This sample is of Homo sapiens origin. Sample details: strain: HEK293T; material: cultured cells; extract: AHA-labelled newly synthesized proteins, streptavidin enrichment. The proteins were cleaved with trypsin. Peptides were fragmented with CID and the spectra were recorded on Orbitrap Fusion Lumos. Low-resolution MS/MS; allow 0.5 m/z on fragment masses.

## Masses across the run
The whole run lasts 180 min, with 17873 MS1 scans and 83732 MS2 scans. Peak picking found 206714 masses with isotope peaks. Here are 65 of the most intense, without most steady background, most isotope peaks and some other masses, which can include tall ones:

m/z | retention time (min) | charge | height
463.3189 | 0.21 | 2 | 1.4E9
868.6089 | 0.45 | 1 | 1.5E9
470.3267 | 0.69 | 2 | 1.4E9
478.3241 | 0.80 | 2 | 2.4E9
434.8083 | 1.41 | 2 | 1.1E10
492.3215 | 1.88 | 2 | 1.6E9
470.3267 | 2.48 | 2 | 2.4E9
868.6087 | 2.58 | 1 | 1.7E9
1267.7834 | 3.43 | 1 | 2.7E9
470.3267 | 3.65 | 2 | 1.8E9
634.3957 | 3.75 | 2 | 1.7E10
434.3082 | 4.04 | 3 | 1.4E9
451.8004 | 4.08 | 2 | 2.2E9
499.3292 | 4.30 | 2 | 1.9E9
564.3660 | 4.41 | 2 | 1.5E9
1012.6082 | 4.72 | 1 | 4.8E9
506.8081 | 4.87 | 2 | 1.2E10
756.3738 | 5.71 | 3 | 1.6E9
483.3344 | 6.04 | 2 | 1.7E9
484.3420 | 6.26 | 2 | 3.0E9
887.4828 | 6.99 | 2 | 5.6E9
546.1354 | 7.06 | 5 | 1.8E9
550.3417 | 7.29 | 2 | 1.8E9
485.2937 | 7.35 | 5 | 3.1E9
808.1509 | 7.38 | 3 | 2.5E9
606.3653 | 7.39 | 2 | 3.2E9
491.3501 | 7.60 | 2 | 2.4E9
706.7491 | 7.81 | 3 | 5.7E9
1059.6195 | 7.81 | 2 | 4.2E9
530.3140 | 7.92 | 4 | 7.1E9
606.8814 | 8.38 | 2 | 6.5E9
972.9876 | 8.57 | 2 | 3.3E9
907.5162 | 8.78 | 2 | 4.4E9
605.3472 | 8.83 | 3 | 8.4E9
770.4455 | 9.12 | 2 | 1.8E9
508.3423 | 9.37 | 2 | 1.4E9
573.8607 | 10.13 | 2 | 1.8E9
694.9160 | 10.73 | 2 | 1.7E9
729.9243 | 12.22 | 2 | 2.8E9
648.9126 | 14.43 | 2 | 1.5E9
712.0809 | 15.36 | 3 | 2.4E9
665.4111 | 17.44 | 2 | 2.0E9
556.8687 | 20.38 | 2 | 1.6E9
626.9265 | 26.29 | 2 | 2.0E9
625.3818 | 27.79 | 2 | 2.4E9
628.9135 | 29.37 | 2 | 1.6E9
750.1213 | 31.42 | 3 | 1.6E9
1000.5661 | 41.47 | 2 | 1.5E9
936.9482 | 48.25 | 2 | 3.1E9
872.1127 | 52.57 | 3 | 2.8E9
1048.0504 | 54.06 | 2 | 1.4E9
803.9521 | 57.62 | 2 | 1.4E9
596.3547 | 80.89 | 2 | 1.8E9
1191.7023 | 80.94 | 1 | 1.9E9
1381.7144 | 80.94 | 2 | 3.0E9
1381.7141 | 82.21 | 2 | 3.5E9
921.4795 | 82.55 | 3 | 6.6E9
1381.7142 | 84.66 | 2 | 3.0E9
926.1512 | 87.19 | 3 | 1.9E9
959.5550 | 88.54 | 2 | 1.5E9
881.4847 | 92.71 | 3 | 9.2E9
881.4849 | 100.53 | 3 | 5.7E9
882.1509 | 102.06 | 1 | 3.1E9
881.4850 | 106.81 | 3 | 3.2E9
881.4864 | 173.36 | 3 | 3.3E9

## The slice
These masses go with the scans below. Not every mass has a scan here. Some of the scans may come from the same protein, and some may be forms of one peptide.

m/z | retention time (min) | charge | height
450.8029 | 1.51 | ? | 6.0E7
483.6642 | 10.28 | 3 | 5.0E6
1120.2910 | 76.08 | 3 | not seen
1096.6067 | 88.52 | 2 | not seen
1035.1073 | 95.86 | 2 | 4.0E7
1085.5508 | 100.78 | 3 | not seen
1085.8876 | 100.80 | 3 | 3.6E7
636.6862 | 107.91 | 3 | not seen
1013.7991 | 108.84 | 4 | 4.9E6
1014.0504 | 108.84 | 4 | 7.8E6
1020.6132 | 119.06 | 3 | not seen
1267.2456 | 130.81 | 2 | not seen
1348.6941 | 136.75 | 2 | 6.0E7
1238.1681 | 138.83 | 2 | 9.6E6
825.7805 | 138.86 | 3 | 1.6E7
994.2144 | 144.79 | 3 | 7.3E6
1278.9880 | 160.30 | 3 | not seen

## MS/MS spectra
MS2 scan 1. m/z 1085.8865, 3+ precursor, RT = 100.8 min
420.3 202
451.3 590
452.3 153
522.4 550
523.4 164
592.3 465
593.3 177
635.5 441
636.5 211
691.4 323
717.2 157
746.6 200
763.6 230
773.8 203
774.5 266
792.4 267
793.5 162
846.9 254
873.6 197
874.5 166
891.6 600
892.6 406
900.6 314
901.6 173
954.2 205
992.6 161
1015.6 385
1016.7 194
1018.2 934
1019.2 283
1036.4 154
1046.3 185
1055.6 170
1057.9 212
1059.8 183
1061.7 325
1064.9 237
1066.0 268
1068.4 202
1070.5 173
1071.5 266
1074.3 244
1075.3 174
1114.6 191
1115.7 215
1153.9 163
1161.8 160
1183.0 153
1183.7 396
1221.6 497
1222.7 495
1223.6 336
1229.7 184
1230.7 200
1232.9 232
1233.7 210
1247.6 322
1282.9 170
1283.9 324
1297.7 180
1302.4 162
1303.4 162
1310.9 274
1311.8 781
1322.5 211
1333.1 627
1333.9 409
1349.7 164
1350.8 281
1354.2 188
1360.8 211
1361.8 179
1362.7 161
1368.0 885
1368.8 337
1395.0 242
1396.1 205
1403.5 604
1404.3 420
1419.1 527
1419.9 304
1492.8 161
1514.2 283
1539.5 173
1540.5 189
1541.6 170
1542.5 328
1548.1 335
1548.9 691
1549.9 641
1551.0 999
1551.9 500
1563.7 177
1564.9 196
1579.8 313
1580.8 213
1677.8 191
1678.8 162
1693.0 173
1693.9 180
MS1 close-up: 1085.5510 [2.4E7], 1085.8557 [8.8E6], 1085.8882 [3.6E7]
Best hit: none found

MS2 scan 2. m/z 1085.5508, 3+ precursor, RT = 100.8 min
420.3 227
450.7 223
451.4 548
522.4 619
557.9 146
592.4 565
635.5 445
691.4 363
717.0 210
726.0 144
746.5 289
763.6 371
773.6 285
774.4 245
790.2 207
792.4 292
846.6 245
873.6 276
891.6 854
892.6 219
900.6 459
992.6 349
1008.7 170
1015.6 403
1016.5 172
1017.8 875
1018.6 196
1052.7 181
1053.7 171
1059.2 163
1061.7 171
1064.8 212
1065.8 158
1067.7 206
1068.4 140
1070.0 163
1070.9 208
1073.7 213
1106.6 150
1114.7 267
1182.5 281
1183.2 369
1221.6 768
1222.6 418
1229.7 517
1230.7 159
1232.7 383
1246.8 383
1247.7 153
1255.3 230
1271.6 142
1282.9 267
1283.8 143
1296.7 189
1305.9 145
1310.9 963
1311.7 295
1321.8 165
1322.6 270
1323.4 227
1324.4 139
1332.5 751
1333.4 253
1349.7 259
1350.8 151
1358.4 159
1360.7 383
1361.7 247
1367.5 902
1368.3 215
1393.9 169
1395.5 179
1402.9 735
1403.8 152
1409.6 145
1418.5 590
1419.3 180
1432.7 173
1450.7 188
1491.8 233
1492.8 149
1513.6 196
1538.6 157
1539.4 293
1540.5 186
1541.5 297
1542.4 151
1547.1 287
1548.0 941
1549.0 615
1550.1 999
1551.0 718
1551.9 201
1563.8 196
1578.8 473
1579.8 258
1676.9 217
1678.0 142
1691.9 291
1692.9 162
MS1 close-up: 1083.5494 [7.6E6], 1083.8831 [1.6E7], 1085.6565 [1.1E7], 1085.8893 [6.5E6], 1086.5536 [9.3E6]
Best hit: (+304.21)-DGDVTVTNDGATILSMMDVDHQIAK(+304.21) (0.99)
Ions assigned: 420.3 = b1; 451.4 = y1; 522.4 = y2; 557.9 = y7^2; 592.4 = b3; 635.5 = y3; 691.4 = b4; 726.0 = b12^2; 746.5 = y4-NH3 or y10^2; 763.6 = y4; 773.6 = b13-H2O^2; 790.2 = y11^2; 792.4 = b5; 846.6 = y12^2; 873.6 = b6-H2O or b15-H2O^2; 891.6 = b6; 892.6 = b6 13C; 900.6 = y5; 992.6 = b7; 1015.6 = y6; 1016.5 = y6 13C; 1017.8 = y16^2; 1106.6 = b8; 1114.7 = y7; 1221.6 = b9; 1222.6 = b9 13C; 1229.7 = y8; 1230.7 = y8 13C; 1246.8 = b21^2; 1282.9 = y21^2; 1310.9 = b22^2; 1332.5 = y22^2; 1349.7 = b11; 1350.8 = b11 13C; 1360.7 = y9; 1361.7 = y9 13C; 1367.5 = b23^2; 1393.9 = b24-H2O^2; 1402.9 = b24^2; 1418.5 = y24^2; 1450.7 = b12; 1491.8 = y10; 1492.8 = y10 13C; 1563.8 = b13; 1578.8 = y11; 1579.8 = y11 13C; 1676.9 = b14; 1678.0 = b14 13C; 1691.9 = y12; 1692.9 = y12 13C

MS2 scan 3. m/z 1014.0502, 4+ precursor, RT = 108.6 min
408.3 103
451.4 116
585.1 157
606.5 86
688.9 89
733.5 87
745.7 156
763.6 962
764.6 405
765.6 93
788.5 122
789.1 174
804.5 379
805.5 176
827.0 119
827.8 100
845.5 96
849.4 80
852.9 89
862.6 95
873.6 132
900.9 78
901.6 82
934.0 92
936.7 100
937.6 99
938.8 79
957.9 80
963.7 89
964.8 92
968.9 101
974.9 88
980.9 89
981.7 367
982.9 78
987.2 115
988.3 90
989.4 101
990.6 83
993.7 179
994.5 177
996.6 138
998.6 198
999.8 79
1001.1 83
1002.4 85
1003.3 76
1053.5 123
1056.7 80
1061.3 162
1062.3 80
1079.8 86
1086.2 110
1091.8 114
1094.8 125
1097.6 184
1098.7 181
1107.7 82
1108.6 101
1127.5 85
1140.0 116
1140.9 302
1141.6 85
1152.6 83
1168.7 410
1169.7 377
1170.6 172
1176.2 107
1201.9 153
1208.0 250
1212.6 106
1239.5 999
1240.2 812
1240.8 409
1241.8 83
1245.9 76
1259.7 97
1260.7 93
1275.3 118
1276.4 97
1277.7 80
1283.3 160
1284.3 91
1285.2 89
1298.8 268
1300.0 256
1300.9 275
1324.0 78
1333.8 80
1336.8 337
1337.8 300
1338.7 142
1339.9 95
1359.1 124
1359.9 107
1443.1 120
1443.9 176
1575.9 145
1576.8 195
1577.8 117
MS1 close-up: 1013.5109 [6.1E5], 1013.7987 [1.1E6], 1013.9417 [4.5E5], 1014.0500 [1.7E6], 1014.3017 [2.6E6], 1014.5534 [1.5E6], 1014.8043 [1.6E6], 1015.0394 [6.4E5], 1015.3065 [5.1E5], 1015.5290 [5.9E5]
Best hit: (+304.21)-MPEAAPPVAPAPAAPTPAAPAPAPSWPLSSSVPSQK(+304.21) at M+1 (0.90)
Ions assigned: 408.3 = a1; 451.4 = y1; 733.5 = b4; 763.6 = y4; 764.6 = y4 13C; 804.5 = b5; 805.5 = b5 13C; 845.5 = y5-NH3; 862.6 = y5; 901.6 = b6; 998.6 = b7; 999.8 = b7 13C; 1091.8 = y19^2; 1097.6 = b8; 1168.7 = b9; 1169.7 = b9 13C; 1239.5 = y22^2; 1333.8 = y10; 1336.8 = b11; 1337.8 = b11 13C; 1359.1 = y25^2; 1443.1 = y27^2; 1575.9 = b14

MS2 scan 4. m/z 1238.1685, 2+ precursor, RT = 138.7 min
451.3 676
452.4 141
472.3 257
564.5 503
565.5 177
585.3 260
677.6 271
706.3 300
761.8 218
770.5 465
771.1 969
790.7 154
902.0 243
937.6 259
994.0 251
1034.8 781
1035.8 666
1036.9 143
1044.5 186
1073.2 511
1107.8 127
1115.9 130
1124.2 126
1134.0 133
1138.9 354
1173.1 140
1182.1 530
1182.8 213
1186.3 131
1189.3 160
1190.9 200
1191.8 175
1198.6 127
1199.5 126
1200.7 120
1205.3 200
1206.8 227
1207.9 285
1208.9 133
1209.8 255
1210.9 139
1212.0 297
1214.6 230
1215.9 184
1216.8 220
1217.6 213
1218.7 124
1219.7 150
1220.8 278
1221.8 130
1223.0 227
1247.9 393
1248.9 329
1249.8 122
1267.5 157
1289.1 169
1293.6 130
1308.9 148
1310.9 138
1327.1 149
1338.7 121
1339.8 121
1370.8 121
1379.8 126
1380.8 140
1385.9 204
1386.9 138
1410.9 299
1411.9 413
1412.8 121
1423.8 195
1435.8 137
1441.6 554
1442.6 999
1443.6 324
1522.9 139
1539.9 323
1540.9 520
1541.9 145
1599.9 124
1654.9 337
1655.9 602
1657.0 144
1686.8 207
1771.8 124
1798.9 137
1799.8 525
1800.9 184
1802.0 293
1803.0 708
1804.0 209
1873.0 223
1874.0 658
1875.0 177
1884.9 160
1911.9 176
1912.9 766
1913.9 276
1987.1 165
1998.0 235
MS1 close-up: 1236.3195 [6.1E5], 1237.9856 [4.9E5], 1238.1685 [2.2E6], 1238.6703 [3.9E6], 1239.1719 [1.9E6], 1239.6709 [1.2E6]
Best hit: (+42.01)-ASMGTLAFDEYGRPFLIIK(+304.21) (0.99)
Ions assigned: 451.3 = y1; 452.4 = y1 13C; 472.3 = b5-H2O; 564.5 = y2; 565.5 = y2 13C; 585.3 = b6-H2O; 677.6 = y3; 770.5 = y10^2; 790.7 = y4; 937.6 = y5; 1034.8 = y6; 1182.1 = y18^2; 1190.9 = y7; 1191.8 = y7 13C; 1247.9 = y8; 1248.9 = y8 13C; 1267.5 = b12-H2O; 1410.9 = y9; 1441.6 = b13; 1522.9 = y10-NH3; 1539.9 = y10; 1654.9 = y11; 1798.9 = b16; 1802.0 = y12; 1873.0 = y13; 1911.9 = b17

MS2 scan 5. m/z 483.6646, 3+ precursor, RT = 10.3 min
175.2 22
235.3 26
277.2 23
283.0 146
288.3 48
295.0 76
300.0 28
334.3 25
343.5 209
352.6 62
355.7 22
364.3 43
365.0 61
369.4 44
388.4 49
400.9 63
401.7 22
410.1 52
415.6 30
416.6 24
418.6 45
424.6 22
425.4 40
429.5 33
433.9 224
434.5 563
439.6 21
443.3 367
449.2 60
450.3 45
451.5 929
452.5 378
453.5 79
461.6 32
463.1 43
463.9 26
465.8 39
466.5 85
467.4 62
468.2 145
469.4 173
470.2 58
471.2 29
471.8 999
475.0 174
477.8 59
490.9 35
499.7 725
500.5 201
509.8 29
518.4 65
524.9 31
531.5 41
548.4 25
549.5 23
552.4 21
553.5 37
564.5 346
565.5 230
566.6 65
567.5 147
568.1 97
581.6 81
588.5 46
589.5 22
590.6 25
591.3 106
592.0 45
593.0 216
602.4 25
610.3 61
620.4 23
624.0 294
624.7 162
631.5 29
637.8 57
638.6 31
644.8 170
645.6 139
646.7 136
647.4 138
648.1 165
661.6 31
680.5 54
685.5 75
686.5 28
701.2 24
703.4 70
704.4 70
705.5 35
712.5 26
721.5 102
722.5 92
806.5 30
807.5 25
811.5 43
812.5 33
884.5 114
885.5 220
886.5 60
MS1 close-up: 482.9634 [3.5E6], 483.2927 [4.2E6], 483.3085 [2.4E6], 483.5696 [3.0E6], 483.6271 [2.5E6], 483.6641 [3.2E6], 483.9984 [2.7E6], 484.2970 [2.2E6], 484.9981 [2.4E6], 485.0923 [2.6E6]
Best hit: not identified

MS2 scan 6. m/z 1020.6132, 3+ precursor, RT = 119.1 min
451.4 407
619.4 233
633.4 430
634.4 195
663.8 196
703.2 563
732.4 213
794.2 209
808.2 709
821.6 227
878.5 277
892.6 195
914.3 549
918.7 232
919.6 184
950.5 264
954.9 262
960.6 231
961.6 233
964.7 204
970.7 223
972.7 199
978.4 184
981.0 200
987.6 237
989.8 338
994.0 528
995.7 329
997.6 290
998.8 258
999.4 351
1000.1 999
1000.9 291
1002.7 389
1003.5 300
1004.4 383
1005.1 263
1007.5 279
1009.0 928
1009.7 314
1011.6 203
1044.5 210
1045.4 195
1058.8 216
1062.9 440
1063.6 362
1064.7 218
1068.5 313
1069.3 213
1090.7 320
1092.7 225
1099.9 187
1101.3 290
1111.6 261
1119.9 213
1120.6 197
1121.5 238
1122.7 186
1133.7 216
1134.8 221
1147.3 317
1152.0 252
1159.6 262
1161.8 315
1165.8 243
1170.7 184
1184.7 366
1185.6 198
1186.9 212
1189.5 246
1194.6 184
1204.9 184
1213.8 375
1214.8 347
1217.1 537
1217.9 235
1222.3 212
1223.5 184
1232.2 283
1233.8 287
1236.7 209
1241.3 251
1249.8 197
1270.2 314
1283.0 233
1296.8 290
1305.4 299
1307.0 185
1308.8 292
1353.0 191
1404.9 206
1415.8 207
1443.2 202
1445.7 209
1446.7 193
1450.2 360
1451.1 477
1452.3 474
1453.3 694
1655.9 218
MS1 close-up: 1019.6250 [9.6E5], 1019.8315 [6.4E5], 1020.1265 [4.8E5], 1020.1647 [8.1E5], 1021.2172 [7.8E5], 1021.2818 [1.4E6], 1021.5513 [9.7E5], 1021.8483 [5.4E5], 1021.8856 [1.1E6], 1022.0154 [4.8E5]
Best hit: (+304.21)-PLLESQK(+304.21)PLPDAVLEELQK(+304.21) (0.99)
Ions assigned: 451.4 = y1; 703.2 = b7^2; 808.2 = b9^2; 821.6 = y4; 914.3 = b11^2; 950.5 = y5; 972.7 = b6; 999.4 = b13^2; 1044.5 = y13^2; 1063.6 = y6; 1064.7 = y6 13C; 1184.7 = b16^2; 1217.1 = y16^2; 1233.8 = y8; 1241.3 = b17^2; 1305.4 = b18^2; 1404.9 = b7; 1445.7 = y10; 1446.7 = y10 13C; 1655.9 = y12

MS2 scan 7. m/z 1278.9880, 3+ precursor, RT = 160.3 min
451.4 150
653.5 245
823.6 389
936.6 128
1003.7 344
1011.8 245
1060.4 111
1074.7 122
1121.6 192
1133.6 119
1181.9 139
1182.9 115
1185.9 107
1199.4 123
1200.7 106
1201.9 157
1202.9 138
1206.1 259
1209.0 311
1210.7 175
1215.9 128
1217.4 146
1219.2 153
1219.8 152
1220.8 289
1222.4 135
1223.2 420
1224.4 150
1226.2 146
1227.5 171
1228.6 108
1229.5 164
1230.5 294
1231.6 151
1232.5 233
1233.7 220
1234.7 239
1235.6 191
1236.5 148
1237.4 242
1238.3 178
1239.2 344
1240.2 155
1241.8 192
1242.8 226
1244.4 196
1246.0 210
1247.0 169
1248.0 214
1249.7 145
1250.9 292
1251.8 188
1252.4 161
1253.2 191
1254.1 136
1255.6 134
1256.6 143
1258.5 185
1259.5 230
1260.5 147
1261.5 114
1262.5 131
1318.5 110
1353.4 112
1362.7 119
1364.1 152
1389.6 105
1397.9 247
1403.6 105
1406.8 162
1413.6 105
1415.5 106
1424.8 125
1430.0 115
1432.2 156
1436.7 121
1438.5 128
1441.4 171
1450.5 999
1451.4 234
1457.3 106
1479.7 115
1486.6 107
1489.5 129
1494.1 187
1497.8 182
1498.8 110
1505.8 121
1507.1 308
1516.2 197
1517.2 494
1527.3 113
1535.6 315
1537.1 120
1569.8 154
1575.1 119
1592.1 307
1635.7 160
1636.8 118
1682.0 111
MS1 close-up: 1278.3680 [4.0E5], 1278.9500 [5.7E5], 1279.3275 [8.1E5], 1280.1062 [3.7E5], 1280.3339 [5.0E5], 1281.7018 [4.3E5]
Best hit: (+304.21)-LAESTEDQNNETQQLLFTAFENALGLSDK(+304.21) (0.90)
Ions assigned: 451.4 = y1; 653.5 = y3; 823.6 = y5; 936.6 = y6; 1003.7 = b15^2; 1060.4 = b16^2; 1121.6 = y8; 1133.6 = b17^2; 1219.8 = b19^2; 1250.9 = y9; 1251.8 = y9 13C; 1397.9 = y10; 1406.8 = b10; 1450.5 = b23^2; 1507.1 = b24^2; 1535.6 = b25^2; 1569.8 = y12; 1592.1 = b26^2; 1635.7 = b27^2

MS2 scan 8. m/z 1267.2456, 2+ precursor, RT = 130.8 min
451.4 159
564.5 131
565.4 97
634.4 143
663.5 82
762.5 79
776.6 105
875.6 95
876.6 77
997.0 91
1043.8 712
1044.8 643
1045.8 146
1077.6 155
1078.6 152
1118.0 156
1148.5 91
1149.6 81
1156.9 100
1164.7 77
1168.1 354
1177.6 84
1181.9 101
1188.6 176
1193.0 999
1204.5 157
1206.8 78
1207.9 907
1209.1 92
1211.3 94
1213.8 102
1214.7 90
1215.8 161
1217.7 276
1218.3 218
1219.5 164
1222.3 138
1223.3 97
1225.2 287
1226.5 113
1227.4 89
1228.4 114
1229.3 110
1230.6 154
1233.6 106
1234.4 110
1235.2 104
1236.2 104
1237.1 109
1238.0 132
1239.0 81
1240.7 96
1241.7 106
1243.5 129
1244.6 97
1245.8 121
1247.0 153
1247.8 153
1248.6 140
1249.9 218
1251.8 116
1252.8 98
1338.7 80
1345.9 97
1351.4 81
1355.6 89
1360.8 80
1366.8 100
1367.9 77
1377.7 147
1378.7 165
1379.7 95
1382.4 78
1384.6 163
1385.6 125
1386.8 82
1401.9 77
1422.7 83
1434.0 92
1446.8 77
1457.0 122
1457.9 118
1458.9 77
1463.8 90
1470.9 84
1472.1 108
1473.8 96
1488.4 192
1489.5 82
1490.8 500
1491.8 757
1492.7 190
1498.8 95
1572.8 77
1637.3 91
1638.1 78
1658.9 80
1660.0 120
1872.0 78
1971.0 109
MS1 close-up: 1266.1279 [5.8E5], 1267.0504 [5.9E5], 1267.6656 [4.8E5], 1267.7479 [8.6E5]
Best hit: (+304.21)-TLDQISDADNIPGLLVLK(+304.21) (0.90)
Ions assigned: 451.4 = y1; 564.5 = y2; 634.4 = b3; 663.5 = y3; 762.5 = b4; 776.6 = y4; 875.6 = b5; 1043.8 = y7; 1077.6 = b7; 1148.5 = b8; 1149.6 = b8 13C; 1156.9 = y8; 1360.8 = b10-NH3; 1377.7 = b10; 1457.0 = y11; 1457.9 = y11 13C; 1473.8 = b11-NH3; 1490.8 = b11; 1658.9 = y13

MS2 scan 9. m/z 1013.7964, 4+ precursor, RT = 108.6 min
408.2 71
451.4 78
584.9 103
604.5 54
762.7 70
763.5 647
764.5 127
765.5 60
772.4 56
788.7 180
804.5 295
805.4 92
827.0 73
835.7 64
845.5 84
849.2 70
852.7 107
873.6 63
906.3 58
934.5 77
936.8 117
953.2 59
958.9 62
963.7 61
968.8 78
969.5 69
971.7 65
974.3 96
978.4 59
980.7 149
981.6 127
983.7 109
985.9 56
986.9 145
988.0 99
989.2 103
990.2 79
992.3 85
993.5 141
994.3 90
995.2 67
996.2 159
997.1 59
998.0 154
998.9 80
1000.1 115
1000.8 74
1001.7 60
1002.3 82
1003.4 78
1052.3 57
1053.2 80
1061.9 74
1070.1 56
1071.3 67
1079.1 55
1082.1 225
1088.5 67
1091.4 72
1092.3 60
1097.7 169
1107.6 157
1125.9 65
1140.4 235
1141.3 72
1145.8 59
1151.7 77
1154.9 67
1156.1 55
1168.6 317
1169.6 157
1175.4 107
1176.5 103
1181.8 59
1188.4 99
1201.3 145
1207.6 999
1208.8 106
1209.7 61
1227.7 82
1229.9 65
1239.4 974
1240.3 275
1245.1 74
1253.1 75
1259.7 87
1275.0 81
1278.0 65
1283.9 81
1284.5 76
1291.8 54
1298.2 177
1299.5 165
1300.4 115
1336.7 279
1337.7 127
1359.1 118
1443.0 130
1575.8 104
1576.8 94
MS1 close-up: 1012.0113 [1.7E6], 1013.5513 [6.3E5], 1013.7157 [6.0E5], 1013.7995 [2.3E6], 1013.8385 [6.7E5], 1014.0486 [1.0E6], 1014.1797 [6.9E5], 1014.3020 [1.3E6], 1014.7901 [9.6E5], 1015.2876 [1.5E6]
Best hit: (+304.21)-MPEAAPPVAPAPAAPTPAAPAPAPSWPLSSSVPSQK(+304.21) (0.90)
Ions assigned: 408.2 = a1; 451.4 = y1; 763.5 = y4; 764.5 = y4 13C; 804.5 = b5; 805.4 = b5 13C; 845.5 = y5-NH3; 852.7 = y13^2; 936.8 = y15^2; 971.7 = b18^2; 1082.1 = b21-H2O^2; 1097.7 = b8; 1140.4 = y20^2; 1168.6 = b9; 1169.6 = b9 13C; 1175.4 = b23^2; 1239.4 = y22^2; 1275.0 = y23^2; 1336.7 = b11; 1337.7 = b11 13C; 1359.1 = y25^2; 1443.0 = y27^2; 1575.8 = b14

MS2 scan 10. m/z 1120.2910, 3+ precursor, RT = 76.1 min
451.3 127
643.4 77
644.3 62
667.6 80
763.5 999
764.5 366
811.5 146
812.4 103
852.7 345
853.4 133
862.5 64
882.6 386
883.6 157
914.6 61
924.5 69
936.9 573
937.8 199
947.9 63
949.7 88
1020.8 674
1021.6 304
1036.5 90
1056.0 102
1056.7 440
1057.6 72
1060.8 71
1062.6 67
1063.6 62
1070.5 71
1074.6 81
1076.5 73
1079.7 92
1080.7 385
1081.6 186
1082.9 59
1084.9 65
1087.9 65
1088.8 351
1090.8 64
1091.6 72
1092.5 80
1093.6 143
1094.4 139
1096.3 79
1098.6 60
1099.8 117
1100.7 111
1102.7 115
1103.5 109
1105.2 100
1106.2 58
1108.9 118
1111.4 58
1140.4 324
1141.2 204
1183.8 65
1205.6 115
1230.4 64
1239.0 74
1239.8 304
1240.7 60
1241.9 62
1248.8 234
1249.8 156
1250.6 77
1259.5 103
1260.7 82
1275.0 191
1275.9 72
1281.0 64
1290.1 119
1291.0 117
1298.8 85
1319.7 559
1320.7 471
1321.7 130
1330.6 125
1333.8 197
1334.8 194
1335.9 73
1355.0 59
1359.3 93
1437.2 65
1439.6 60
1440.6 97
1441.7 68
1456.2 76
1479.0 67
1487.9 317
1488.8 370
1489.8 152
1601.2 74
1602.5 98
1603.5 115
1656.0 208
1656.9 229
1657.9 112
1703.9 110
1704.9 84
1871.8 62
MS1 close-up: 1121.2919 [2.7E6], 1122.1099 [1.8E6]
Against scan 9, the neutral mass is about 693.31 Da lighter. Recurring here: scan 9's y1, y4, y13^2, y15^2, y20^2 and y23^2. Shifted by that mass: that scan's b11 to 643.4 (b4 here), b14 to 882.6 (b7 here).
Best hit: (+304.21)-VAPAPAAPTPAAPAPAPSWPLSSSVPSQK(+304.21) (0.99)
Ions assigned: 451.3 = y1; 643.4 = b4; 667.6 = y10^2; 763.5 = y4; 764.5 = y4 13C; 811.5 = b6; 852.7 = y13^2; 862.5 = y5; 882.6 = b7; 883.6 = b7 13C; 936.9 = y15^2; 949.7 = y6; 1020.8 = y17^2; 1036.5 = y7; 1056.0 = y18^2; 1080.7 = b9; 1081.6 = b9 13C; 1091.6 = y19^2; 1140.4 = y20^2; 1205.6 = b23^2; 1248.8 = b11; 1249.8 = b11 13C; 1275.0 = y23^2; 1298.8 = b25^2; 1319.7 = b12; 1320.7 = b12 13C; 1333.8 = y10; 1334.8 = y10 13C; 1487.9 = b14; 1656.0 = b16; 1656.9 = b16 13C; 1703.9 = y13; 1704.9 = y13 13C

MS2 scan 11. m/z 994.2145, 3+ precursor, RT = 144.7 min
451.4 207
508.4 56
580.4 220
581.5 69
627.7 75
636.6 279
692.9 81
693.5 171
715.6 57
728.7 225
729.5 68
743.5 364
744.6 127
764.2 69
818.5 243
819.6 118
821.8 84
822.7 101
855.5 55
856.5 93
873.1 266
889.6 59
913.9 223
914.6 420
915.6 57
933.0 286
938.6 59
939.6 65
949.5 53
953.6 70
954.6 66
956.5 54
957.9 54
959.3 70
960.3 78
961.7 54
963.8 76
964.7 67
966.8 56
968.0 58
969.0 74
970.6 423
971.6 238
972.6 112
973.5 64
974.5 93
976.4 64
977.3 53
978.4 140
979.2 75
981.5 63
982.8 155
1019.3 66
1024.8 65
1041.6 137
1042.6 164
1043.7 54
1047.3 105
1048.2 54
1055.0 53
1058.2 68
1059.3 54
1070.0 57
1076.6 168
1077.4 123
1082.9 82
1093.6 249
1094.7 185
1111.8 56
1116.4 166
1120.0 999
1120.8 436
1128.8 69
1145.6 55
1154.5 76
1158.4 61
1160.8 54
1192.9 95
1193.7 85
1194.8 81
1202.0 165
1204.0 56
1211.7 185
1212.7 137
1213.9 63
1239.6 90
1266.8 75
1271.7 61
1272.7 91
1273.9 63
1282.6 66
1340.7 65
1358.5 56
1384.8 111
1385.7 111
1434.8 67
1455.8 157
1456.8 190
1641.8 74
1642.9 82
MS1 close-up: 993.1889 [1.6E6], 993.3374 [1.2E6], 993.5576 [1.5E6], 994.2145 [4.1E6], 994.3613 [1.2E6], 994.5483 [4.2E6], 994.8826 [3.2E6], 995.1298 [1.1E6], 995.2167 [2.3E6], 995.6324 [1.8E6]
Best hit: (+304.21)-AAELEPDQLLAWQGLANLYEK(+304.21) (0.99)
Ions assigned: 451.4 = y1; 580.4 = y2; 581.5 = y2 13C; 692.9 = b10^2; 728.7 = b11^2; 743.5 = y3; 744.6 = y3 13C; 818.5 = b5; 819.6 = b5 13C; 821.8 = b12^2; 855.5 = y12^2; 856.5 = y4; 913.9 = b14^2; 953.6 = y5-NH3; 970.6 = y5; 971.6 = y5 13C; 1041.6 = y6; 1120.0 = b18^2; 1211.7 = y8; 1212.7 = y8 13C; 1271.7 = b9; 1384.8 = b10; 1385.7 = b10 13C; 1455.8 = b11

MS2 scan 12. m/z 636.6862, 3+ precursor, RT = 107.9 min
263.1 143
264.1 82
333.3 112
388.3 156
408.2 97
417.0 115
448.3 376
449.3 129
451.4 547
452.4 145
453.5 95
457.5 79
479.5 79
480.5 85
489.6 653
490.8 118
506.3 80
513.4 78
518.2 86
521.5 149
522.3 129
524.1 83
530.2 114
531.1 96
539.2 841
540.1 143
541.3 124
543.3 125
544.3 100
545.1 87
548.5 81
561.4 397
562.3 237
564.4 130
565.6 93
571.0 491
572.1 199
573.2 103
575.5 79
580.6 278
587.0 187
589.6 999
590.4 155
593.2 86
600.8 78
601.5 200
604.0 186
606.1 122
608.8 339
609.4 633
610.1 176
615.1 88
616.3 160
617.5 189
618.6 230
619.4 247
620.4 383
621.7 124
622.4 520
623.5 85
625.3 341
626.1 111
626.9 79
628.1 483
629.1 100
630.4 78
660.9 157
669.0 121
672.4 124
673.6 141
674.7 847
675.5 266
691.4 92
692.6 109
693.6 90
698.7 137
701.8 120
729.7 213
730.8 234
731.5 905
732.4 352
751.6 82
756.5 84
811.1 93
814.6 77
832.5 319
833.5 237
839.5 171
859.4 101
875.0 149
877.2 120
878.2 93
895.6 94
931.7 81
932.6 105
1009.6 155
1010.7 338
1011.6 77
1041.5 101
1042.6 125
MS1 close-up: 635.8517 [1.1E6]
Best hit: (+304.21)-WSLSQAVTGLIDTGR (0.99)
Ions assigned: 333.3 = y3; 417.0 = y8^2; 448.3 = y4; 449.3 = y4 13C; 457.5 = y9-H2O^2; 539.2 = b7^2; 561.4 = y5; 589.6 = b8^2; 609.4 = y12^2; 674.7 = b10^2; 691.4 = b3; 731.5 = y7; 732.4 = y7 13C; 814.6 = y8-H2O; 832.5 = y8; 931.7 = y9

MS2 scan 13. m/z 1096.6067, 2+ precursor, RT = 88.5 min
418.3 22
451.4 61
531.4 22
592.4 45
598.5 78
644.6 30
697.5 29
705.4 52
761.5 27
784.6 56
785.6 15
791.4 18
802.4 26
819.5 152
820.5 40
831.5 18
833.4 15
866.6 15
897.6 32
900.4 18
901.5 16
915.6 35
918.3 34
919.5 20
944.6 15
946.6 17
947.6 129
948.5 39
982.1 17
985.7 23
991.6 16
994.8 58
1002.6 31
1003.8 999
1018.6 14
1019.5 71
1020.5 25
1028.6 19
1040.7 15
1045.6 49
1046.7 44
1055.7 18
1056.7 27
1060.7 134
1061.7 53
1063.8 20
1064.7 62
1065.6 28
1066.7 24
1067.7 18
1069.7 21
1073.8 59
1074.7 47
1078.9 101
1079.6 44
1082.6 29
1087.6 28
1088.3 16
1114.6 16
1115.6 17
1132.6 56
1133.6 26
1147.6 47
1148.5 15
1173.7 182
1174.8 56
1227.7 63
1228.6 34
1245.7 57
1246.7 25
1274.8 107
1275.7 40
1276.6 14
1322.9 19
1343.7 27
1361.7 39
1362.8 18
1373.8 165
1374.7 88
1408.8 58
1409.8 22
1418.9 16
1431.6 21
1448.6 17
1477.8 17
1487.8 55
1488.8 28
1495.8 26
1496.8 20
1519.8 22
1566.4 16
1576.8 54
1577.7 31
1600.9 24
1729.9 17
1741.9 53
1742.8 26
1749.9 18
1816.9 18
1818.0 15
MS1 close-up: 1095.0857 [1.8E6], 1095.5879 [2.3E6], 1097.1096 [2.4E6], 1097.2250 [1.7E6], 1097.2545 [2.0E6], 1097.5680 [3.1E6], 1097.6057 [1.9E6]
Best hit: (+304.21)-ASELNPESIYSVFK(+304.21) (0.99)
Ions assigned: 451.4 = y1; 592.4 = b3; 598.5 = y2; 697.5 = y3; 705.4 = b4; 784.6 = y4; 785.6 = y4 13C; 802.4 = b5-NH3; 819.5 = b5; 820.5 = b5 13C; 947.6 = y5; 948.5 = y5 13C; 1045.6 = b7; 1060.7 = y6; 1061.7 = y6 13C; 1114.6 = b8-H2O; 1132.6 = b8; 1133.6 = b8 13C; 1147.6 = y7; 1148.5 = y7 13C; 1227.7 = b9-H2O; 1245.7 = b9; 1246.7 = b9 13C; 1373.8 = y9; 1374.7 = y9 13C; 1408.8 = b10; 1409.8 = b10 13C; 1487.8 = y10; 1488.8 = y10 13C; 1495.8 = b11; 1496.8 = b11 13C; 1576.8 = b12-H2O; 1577.7 = b12-H2O 13C; 1600.9 = y11; 1741.9 = b13; 1742.8 = b13 13C

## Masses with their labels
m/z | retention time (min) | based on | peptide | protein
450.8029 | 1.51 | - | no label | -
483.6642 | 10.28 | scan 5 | no label | -
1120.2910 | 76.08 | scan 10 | (+304.21)-VAPAPAAPTPAAPAPAPSWPLSSSVPSQK(+304.21) | TP53
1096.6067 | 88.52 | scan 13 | (+304.21)-ASELNPESIYSVFK(+304.21) | SKIC3
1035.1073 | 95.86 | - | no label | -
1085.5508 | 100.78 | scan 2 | (+304.21)-DGDVTVTNDGATILSMMDVDHQIAK(+304.21) | CCT5
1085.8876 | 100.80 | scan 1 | no label | -
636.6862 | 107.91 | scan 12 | (+304.21)-WSLSQAVTGLIDTGR | SKIC3
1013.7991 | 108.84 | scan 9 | (+304.21)-MPEAAPPVAPAPAAPTPAAPAPAPSWPLSSSVPSQK(+304.21) | TP53
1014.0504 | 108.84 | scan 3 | (+304.21)-MPEAAPPVAPAPAAPTPAAPAPAPSWPLSSSVPSQK(+304.21) at M+1 | TP53
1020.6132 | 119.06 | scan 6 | (+304.21)-PLLESQK(+304.21)PLPDAVLEELQK(+304.21) | SKIC3
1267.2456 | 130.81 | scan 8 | (+304.21)-TLDQISDADNIPGLLVLK(+304.21) | SKIC3
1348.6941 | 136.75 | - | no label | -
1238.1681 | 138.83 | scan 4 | (+42.01)-ASMGTLAFDEYGRPFLIIK(+304.21) | CCT5
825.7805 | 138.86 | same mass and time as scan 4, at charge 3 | (+42.01)-ASMGTLAFDEYGRPFLIIK(+304.21) | CCT5
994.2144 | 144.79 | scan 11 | (+304.21)-AAELEPDQLLAWQGLANLYEK(+304.21) | SKIC3
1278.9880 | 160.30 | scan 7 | (+304.21)-LAESTEDQNNETQQLLFTAFENALGLSDK(+304.21) | SKIC3

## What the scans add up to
- Scans 2 and 4: 2 peptides of T-complex protein 1 subunit epsilon (CCT5, P48643). These scans cover residues 2-20 and 65-89 of its 541 residues.
- Scans 3, 9 and 10: 2 peptides of Cellular tumor antigen p53 (TP53, P04637). These scans cover residues 66-101 of its 393 residues.
- Scans 6, 7, 8, 11, 12 and 13: 6 peptides of Superkiller complex protein 3 (SKIC3, Q6PGP7). These scans cover residues 66-86, 167-195, 375-392, 624-637, 1327-1341 and 1373-1391 of its 1564 residues.